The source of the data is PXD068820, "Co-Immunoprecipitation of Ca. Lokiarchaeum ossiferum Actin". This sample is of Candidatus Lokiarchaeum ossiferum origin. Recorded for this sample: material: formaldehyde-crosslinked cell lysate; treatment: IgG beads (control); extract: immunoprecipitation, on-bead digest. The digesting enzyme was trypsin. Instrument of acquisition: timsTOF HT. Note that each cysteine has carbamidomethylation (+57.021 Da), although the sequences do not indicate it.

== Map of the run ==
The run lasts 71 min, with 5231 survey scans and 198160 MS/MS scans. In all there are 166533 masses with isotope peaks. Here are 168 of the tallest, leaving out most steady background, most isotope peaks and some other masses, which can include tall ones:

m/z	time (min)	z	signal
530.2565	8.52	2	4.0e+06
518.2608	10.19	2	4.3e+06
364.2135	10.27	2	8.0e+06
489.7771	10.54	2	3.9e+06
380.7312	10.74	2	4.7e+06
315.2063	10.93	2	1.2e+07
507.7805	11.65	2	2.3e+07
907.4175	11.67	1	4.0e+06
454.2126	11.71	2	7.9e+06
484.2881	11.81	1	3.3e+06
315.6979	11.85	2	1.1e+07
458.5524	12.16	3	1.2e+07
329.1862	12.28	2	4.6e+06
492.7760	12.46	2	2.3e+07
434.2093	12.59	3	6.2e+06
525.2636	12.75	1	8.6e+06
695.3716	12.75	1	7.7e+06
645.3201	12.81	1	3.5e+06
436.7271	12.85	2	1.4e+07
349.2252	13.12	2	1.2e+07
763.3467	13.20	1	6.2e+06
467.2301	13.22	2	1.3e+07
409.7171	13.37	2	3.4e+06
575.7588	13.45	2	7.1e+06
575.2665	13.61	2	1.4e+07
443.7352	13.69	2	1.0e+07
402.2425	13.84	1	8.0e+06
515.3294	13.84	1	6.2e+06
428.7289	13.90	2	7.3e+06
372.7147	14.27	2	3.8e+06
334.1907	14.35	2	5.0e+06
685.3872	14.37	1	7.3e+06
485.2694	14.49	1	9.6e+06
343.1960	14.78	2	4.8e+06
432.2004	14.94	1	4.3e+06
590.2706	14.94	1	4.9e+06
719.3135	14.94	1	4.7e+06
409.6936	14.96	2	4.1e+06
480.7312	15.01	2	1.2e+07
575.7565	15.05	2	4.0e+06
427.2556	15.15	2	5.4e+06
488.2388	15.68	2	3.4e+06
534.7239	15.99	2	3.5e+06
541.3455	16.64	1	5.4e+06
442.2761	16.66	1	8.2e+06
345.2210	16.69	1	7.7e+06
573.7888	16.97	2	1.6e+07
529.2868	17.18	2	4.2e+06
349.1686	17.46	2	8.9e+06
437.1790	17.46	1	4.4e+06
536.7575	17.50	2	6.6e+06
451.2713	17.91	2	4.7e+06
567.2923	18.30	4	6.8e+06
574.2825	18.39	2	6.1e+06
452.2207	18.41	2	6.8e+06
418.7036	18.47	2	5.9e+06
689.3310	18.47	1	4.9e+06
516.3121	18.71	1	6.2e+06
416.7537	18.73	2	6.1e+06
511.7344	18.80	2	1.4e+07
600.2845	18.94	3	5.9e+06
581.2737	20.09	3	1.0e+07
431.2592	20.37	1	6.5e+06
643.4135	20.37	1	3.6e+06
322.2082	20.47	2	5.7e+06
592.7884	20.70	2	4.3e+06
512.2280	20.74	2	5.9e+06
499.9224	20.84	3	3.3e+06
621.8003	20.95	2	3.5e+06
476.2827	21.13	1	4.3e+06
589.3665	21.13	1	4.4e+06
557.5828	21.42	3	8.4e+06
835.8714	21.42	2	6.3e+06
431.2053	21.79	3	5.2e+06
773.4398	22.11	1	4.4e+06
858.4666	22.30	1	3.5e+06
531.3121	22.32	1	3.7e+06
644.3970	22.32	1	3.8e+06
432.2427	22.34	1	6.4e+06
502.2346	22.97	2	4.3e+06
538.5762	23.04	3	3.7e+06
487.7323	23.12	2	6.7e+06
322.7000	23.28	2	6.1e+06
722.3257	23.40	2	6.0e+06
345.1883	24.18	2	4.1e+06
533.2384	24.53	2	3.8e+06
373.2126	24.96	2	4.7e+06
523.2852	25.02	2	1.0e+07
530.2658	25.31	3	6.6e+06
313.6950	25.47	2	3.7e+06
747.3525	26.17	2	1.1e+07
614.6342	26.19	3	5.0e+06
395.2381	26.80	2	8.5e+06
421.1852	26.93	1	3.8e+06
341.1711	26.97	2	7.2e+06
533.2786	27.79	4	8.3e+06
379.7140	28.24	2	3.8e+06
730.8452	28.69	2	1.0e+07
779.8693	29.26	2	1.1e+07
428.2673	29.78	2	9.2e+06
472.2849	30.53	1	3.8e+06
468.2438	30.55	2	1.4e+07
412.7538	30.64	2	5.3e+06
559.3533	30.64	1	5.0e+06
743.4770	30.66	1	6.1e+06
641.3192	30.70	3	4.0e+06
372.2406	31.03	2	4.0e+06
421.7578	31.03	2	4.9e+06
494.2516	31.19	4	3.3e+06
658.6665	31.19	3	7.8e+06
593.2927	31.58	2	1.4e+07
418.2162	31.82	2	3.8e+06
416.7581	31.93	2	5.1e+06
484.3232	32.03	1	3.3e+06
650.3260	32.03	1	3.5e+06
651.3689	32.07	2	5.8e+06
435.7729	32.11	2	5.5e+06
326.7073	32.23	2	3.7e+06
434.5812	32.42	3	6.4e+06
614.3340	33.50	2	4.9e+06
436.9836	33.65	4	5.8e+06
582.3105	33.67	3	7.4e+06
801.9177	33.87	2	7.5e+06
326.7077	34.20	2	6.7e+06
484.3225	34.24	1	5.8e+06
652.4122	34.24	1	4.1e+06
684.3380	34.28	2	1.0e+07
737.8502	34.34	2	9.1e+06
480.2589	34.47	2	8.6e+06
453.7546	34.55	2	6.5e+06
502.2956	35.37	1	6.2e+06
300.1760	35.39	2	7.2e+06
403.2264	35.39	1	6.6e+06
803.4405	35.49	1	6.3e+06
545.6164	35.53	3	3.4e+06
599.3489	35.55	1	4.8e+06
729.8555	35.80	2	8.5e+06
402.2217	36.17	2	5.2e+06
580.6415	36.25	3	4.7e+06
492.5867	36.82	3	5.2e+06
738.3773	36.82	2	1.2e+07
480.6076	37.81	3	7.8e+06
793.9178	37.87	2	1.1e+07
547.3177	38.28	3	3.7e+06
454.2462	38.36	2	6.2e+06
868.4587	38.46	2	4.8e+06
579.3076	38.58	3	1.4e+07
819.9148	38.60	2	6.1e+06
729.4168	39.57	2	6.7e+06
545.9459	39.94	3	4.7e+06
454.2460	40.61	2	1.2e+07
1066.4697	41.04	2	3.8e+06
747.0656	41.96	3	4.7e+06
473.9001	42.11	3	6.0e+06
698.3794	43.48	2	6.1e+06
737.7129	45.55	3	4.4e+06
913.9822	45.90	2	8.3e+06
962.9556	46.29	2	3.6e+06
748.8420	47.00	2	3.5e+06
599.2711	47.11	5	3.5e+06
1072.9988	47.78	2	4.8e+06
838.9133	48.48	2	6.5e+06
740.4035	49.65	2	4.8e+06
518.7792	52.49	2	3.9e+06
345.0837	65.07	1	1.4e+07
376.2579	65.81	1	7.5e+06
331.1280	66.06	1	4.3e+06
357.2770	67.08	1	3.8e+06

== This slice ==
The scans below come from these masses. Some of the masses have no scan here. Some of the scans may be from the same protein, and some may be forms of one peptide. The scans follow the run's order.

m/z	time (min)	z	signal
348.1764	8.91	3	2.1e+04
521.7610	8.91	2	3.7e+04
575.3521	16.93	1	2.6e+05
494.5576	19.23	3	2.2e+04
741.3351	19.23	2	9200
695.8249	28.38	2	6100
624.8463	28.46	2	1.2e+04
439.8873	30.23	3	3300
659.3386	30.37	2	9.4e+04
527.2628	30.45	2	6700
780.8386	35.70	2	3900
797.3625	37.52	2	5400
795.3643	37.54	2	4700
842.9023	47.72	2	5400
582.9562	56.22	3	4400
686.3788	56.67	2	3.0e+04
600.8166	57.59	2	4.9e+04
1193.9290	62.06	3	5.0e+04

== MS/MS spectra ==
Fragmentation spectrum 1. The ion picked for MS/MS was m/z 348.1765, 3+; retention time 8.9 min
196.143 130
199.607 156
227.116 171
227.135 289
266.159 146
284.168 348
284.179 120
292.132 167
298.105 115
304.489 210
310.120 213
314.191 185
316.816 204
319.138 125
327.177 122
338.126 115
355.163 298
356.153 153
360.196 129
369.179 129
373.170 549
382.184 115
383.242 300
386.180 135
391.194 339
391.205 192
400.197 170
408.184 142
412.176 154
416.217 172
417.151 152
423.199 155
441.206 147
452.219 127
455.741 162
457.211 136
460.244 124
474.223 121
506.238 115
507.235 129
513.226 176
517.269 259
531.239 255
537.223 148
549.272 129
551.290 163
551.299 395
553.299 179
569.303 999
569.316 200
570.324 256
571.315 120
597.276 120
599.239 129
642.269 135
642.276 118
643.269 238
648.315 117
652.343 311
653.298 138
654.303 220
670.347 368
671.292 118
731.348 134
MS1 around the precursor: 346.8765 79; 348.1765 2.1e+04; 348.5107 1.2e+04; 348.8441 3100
Top candidate: DKETGEVHK, probability 99%
Source protein: pyruvate synthase (NEF87_002875, A0ABY6HSU5)
Explained peaks:
y2 284.168
y3 383.242
y5 569.303
y6 670.347
y7++ 400.197
b3 373.170
b4 474.223
b5 531.239
y2-H2O 266.159
y5-H2O 551.290
y6-H2O 652.343
y7-H2O++ 391.194
y8-NH3++ 455.741
b3-H2O 355.163
b5-H2O 513.226
b6-H2O 642.276
b6-NH3 643.269
int GEVH 423.199

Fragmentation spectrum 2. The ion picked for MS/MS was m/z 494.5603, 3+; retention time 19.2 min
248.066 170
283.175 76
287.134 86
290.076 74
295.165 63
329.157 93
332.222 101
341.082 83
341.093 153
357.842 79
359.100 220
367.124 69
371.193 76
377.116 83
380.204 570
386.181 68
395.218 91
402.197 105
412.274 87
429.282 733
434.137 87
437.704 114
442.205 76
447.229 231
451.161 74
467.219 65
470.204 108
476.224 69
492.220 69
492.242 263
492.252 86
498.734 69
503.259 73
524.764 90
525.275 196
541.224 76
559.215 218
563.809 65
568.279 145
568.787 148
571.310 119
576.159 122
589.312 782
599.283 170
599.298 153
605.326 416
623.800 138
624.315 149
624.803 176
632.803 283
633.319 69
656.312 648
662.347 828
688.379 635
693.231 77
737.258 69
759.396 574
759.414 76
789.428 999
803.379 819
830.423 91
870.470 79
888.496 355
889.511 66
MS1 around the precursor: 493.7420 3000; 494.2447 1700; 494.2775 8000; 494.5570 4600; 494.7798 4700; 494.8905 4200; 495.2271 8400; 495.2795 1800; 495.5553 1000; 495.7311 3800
Top candidate: GCESCVTVCPGKK, probability 99%
Source protein: pyruvate synthase (NEF87_002875, A0ABY6HSU5)
Explained peaks:
y4 429.282
y5 589.312
y6 688.379
y7 789.428
y7++ 395.218
y8 888.496
y9++ 524.764
y10++ 568.279
y11++ 632.803
b4 434.137
b6 693.231
y11-H2O++ 623.800
b5-H2O 576.159
int PGK 283.175

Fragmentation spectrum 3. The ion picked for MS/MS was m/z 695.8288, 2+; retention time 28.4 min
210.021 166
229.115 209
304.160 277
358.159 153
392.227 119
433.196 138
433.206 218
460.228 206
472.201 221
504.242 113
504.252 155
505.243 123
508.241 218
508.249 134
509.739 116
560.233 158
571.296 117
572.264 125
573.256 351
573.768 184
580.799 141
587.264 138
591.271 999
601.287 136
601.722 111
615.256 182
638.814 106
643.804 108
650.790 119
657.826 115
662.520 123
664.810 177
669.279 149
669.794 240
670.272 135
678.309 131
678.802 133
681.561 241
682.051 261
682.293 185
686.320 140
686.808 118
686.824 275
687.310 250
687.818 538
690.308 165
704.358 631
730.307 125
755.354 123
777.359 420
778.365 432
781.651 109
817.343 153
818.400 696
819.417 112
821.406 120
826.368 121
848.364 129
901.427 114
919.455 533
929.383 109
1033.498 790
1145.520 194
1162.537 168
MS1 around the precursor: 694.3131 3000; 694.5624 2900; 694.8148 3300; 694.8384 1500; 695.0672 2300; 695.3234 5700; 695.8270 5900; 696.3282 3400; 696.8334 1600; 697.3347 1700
Top candidate: DLENTNLSAEER, probability 99%
Source protein: Uncharacterized protein (NEF87_002893, A0ABY6HTD0)
Explained peaks:
y2 304.160
y3 433.206
y4 504.242
y5 591.271
y6 704.358
y7 818.400
y8 919.455
y8++ 460.228
y9 1033.498
y10 1162.537
b2 229.115
b3 358.159
b4 472.201
b5 573.256
y8-H2O 901.427
y9-H2O++ 508.241
y10-NH3 1145.520
b6-H2O 669.279
b6-NH3 670.272
prec-H2O++ 686.824
prec-NH3++ 687.310

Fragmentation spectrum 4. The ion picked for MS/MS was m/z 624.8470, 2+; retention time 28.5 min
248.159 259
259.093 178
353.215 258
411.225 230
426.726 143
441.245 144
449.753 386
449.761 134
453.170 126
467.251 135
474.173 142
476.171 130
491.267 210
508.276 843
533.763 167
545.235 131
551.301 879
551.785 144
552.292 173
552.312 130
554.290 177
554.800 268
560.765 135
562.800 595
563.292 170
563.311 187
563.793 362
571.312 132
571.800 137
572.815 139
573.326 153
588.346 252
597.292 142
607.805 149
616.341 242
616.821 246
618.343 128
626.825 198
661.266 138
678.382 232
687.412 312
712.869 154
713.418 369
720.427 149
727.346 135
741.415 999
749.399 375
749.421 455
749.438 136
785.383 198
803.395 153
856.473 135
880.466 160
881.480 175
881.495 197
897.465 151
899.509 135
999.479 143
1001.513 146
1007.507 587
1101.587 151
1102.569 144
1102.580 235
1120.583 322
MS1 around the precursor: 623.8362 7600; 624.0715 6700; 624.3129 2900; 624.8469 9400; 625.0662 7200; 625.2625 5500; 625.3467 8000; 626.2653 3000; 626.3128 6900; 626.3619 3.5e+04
Top candidate: KLEEAGIPYTK, probability 99%
Source protein: Bifunctional purine biosynthesis protein PurH (NEF87_001437, A0ABY6HNS5)
Explained peaks:
y2 248.159
y3 411.225
y4 508.276
y6 678.382
y7 749.421
y9 1007.507
y10 1120.583
b5 571.312
b7 741.415
b10 1102.580
b10++ 551.785
y10-NH3++ 552.292
b3-H2O 353.215
b5-NH3 554.290
a7 713.418
prec-NH3++ 616.341

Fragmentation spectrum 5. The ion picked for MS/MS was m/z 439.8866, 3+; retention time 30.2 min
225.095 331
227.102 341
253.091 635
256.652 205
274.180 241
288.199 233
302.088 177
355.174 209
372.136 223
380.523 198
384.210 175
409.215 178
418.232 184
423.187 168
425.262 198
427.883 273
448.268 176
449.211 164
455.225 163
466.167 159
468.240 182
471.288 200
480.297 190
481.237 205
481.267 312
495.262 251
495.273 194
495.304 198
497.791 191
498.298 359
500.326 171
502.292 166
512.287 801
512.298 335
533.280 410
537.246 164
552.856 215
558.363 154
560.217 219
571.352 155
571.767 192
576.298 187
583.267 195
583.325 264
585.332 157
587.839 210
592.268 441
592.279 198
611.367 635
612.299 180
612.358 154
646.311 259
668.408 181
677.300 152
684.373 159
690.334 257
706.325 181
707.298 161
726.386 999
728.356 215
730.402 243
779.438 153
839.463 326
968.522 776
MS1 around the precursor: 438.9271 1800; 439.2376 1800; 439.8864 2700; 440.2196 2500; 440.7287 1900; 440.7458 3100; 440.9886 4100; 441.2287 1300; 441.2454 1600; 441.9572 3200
Top candidate: DHPEIDVSHLR, probability 99%
Source protein: 4-hydroxybutyrate--CoA ligase 2 (NEF87_001966, A0ABY6HQH4)
Explained peaks:
y2 288.199
y3 425.262
y4 512.298
y4++ 256.652
y5 611.367
y6 726.386
y7 839.463
y8 968.522
y9++ 533.280
b2 253.091
b5 592.268
b6 707.298
y4-NH3 495.273
a2 225.095

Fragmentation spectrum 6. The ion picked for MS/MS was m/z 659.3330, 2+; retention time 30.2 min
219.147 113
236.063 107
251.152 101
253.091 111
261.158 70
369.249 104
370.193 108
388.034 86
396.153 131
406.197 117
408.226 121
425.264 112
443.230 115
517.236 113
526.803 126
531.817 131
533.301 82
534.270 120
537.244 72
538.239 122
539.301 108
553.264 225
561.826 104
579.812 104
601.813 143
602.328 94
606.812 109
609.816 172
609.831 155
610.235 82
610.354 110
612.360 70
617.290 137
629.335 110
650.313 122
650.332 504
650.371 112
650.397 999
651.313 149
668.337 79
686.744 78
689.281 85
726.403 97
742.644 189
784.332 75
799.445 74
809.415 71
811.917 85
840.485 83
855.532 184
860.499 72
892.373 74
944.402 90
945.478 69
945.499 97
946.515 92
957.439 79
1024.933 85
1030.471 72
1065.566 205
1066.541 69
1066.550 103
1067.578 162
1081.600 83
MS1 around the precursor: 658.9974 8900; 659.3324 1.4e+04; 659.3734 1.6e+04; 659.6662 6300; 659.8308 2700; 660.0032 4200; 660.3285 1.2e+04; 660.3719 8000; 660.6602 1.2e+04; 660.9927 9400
Same neutral mass as scan 5, at another charge and at about the same time. Shared peaks include scan 5's b2, y3 and y6.
Top candidate: DHPEIDVSHLR, probability 98%
Source protein: 4-hydroxybutyrate--CoA ligase 2 (NEF87_001966, A0ABY6HQH4)
Explained peaks:
y3 425.264
y6 726.403
y9 1065.566
y10++ 601.813
b2 253.091
b9 1030.471
b6-H2O 689.281
prec-H2O++ 650.332

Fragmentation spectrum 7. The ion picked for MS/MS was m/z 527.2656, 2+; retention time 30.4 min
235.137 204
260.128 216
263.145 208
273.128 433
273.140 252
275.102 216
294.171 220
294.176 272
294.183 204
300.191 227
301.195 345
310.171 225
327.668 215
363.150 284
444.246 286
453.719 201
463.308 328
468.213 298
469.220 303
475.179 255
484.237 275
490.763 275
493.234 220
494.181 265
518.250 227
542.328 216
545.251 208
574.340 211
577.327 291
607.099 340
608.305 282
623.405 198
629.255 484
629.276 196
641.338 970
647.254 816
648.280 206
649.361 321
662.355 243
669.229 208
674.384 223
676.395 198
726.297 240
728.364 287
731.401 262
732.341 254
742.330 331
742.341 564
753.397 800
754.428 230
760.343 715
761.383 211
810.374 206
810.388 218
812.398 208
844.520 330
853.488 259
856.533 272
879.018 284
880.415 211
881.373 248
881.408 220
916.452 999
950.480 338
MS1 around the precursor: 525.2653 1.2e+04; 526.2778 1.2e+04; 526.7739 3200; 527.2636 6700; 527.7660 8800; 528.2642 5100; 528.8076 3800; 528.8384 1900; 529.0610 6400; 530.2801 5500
Top candidate: HYVCSIFK, probability 99%
Source protein: Bifunctional purine biosynthesis protein PurH (NEF87_001437, A0ABY6HNS5)
Explained peaks:
y2 294.183
y5++ 327.668
y6 753.397
y7 916.452
b5 647.254
b6 760.343
b5-H2O 629.255
b6-H2O 742.330
prec-H2O++ 518.250

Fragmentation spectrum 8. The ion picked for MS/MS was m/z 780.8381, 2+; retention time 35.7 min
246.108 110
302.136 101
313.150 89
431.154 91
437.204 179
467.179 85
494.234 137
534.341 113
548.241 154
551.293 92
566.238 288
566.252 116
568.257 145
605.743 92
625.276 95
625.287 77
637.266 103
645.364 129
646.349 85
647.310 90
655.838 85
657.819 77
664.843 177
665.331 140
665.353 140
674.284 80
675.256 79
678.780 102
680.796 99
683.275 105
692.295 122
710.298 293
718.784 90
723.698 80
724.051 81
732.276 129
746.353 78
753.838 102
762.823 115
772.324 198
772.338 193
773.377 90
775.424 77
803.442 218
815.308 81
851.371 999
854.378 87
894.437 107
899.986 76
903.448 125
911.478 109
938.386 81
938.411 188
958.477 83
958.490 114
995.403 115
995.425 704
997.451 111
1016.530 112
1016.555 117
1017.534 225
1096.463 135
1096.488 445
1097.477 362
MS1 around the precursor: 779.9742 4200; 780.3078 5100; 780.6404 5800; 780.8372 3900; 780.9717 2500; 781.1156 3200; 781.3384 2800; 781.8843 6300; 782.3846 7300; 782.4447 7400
Top candidate: VSDYTGSPEMFDGR, probability 99%
Source protein: Bifunctional purine biosynthesis protein PurH (NEF87_001437, A0ABY6HNS5)
Explained peaks:
y4 494.234
y5 625.276
y7 851.371
y8 938.411
y9 995.425
y10 1096.463
b3 302.136
b5 566.252
b7 710.298
y12-H2O++ 678.780
b5-H2O 548.241
b7-H2O 692.295
prec-NH3++ 772.324
int TGS 246.108
int SDYT 467.179

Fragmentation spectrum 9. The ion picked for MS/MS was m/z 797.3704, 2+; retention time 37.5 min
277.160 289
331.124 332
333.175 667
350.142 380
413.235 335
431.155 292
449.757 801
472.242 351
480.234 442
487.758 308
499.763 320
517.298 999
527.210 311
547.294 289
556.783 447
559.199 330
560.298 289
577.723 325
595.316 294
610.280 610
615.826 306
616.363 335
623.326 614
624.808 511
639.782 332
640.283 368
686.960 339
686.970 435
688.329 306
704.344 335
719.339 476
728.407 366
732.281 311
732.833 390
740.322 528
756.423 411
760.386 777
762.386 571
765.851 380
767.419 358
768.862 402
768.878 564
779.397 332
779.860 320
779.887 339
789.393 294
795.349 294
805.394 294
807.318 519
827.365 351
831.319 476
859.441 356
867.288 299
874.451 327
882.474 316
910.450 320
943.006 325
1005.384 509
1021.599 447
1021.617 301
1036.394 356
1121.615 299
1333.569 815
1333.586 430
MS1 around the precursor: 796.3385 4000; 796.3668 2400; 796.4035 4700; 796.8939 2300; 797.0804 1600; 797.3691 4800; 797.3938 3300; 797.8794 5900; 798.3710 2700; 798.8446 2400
Top candidate: IFDDDNEEVAIGEK, probability 90%
Source protein: 4-hydroxybutyrate--CoA ligase 2 (NEF87_001966, A0ABY6HQH4)
Explained peaks:
y3 333.175
y5 517.298
y6 616.363
y8 874.451
y12 1333.569
b7-H2O 831.319

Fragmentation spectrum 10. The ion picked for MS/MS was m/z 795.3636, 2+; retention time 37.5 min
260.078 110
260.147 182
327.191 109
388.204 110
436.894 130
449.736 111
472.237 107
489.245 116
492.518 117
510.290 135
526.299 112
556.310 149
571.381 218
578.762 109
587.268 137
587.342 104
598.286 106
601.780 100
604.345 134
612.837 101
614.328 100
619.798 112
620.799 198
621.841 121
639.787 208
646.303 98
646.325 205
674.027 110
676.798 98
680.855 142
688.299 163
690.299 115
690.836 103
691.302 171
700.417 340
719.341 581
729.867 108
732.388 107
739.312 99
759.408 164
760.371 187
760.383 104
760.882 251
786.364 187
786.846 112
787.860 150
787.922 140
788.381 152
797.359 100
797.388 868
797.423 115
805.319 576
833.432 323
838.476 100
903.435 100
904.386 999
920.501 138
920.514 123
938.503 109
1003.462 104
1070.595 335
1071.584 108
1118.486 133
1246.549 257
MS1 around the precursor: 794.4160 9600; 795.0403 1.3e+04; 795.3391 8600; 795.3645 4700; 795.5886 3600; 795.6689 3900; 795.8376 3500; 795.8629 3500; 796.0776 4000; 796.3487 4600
Top candidate: LTEQDVVDYCYGK, probability 99%
Source protein: 4-hydroxybutyrate--CoA ligase 2 (NEF87_001966, A0ABY6HQH4)
Explained peaks:
y5 690.299
y6 805.319
y7 904.386
y8 1003.462
y9 1118.486
y10 1246.549
y11++ 688.299
b4 472.237
b5 587.268
prec-H2O++ 786.364
prec-NH3++ 786.846

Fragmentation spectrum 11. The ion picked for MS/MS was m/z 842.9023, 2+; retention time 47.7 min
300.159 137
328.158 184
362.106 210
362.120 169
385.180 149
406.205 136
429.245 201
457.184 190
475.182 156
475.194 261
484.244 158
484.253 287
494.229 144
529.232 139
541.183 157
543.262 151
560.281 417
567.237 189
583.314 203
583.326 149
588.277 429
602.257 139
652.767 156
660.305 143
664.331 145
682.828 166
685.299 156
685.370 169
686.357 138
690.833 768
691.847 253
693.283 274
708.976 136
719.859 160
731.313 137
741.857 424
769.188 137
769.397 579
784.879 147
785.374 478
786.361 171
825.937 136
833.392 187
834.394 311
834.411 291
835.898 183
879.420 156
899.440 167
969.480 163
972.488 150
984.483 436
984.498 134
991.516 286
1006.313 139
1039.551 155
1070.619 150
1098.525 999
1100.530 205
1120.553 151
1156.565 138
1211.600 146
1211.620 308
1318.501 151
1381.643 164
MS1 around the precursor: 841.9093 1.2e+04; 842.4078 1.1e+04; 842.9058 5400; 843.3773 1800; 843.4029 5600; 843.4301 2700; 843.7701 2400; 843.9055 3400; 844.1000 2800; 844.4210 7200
Top candidate: NSTPENAALMQTFMK picked at isotope +2, probability 40%; or anything else, probability 60%
Source protein: Aminopeptidase (NEF87_002142, A0ABY6HQT5), if the peptide is right
Explained peaks:
y6 785.374
y8 969.480
y12++ 690.833
y14++ 784.879
b5 529.232
prec-NH3++ 833.392

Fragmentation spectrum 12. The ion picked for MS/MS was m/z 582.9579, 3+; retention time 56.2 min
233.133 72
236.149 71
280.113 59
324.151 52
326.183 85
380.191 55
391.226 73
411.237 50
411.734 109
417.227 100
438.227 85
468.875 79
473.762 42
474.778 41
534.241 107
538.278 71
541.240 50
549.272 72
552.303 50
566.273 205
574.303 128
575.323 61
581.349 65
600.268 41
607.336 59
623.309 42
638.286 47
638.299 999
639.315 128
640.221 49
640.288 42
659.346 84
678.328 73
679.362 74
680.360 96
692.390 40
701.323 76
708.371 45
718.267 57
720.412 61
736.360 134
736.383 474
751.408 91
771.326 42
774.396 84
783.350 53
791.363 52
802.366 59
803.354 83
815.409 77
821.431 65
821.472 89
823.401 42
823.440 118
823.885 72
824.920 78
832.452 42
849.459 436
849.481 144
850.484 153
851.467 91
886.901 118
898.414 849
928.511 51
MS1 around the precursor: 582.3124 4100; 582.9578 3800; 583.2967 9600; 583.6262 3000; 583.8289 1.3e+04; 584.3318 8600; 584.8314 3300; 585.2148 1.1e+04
Top candidate: ELHWIGIPYPCFSK, probability 98%
Source protein: Aminopeptidase (NEF87_002142, A0ABY6HQT5)
Explained peaks:
y4 541.240
y5 638.299
y7 898.414
b3 380.191
b4 566.273
b5 679.362
b6 736.383
b7 849.459
b8++ 473.762
y6-H2O 783.350
b8-H2O 928.511
a4 538.278
a7 821.472

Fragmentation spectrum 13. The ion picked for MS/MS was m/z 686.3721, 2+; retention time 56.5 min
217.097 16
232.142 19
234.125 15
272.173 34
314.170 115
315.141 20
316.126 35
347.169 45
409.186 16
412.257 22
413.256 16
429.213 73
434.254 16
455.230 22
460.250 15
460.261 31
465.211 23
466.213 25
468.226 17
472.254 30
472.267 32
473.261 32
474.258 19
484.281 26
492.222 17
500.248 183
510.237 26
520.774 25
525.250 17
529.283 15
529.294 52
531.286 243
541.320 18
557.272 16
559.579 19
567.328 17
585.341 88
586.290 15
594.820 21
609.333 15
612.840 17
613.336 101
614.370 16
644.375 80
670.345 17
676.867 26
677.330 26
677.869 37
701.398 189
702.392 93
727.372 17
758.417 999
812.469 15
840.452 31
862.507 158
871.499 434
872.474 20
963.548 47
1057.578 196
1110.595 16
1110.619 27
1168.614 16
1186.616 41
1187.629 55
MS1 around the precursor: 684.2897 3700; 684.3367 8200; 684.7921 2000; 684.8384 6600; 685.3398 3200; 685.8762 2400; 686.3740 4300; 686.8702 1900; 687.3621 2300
Top candidate: FNFTPIAFTSVK, probability 90%
Source protein: Haloacid dehalogenase-like hydrolase (NEF87_004084, A0ABY6HWA2)
Explained peaks:
y4 434.254
y8 862.507
y9 963.548
y10 1110.619
y11++ 612.840
b3 409.186
b4 510.237
b4-H2O 492.222
a2 234.125
prec-NH3++ 677.869

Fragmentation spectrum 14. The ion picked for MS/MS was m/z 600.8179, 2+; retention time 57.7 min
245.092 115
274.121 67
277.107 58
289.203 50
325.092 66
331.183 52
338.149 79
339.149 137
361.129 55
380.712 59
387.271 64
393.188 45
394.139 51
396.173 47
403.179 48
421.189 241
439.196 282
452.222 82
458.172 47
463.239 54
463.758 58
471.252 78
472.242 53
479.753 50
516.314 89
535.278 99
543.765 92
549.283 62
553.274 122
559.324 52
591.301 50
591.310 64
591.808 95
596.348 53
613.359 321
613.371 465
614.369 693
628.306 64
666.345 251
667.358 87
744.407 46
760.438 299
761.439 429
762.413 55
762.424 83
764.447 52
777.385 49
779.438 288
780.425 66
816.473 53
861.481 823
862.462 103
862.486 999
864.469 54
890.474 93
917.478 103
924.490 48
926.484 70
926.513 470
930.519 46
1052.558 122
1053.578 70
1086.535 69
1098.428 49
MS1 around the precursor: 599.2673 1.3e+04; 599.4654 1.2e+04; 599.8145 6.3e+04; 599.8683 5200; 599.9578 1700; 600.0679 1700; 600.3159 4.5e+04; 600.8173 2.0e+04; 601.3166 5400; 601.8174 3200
Top candidate: ICFLIFSSGR picked at isotope +1, probability 99%
Source protein: TATA-box-binding protein (tbp, A0ABY6HWY9)
Explained peaks:
y5 553.274
y6 666.345
y7 779.438
y8 926.513
y8++ 463.758
y9 1086.535
y9++ 543.765
b2 274.121
b3 421.189
y7-H2O 761.439
y7-NH3 762.413
b3-H2O 403.179
a3 393.188
prec-H2O++ 591.310
prec-NH3++ 591.808

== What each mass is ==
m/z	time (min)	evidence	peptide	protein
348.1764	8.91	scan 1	DKETGEVHK	pyruvate synthase (A0ABY6HSU5)
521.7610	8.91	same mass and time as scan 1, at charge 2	DKETGEVHK	pyruvate synthase (A0ABY6HSU5)
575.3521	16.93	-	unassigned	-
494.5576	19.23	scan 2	GCESCVTVCPGKK	pyruvate synthase (A0ABY6HSU5)
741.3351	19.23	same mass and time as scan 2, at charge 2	GCESCVTVCPGKK	pyruvate synthase (A0ABY6HSU5)
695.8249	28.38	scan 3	DLENTNLSAEER	Uncharacterized protein (A0ABY6HTD0)
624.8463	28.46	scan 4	KLEEAGIPYTK	Bifunctional purine biosynthesis protein PurH (A0ABY6HNS5)
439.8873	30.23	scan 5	DHPEIDVSHLR	4-hydroxybutyrate--CoA ligase 2 (A0ABY6HQH4)
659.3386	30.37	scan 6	DHPEIDVSHLR	4-hydroxybutyrate--CoA ligase 2 (A0ABY6HQH4)
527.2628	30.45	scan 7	HYVCSIFK	Bifunctional purine biosynthesis protein PurH (A0ABY6HNS5)
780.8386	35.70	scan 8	VSDYTGSPEMFDGR	Bifunctional purine biosynthesis protein PurH (A0ABY6HNS5)
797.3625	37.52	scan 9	IFDDDNEEVAIGEK	4-hydroxybutyrate--CoA ligase 2 (A0ABY6HQH4)
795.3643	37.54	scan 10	LTEQDVVDYCYGK	4-hydroxybutyrate--CoA ligase 2 (A0ABY6HQH4)
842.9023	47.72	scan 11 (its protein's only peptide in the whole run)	NSTPENAALMQTFMK picked at isotope +2 (only a guess)	Aminopeptidase (A0ABY6HQT5), if the peptide is right (rests on one peptide)
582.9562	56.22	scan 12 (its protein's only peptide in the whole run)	ELHWIGIPYPCFSK	Aminopeptidase (A0ABY6HQT5) (rests on one peptide)
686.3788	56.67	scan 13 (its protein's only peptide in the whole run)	FNFTPIAFTSVK	Haloacid dehalogenase-like hydrolase (A0ABY6HWA2) (rests on one peptide)
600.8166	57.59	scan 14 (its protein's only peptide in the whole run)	ICFLIFSSGR picked at isotope +1	tbp (rests on one peptide)
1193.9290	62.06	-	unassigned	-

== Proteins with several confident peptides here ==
- Scans 1 and 2: 2 peptides of pyruvate synthase (NEF87_002875, A0ABY6HSU5). These scans cover residues 297-318 of its 326 residues.
- Scans 4, 7 and 8: 3 peptides of Bifunctional purine biosynthesis protein PurH (NEF87_001437, A0ABY6HNS5). These scans cover residues 41-65 and 286-293 of its 545 residues.
- Scans 5, 6, 9 and 10: 3 peptides of 4-hydroxybutyrate--CoA ligase 2 (NEF87_001966, A0ABY6HQH4). These scans cover residues 293-303, 369-382 and 485-497 of its 553 residues.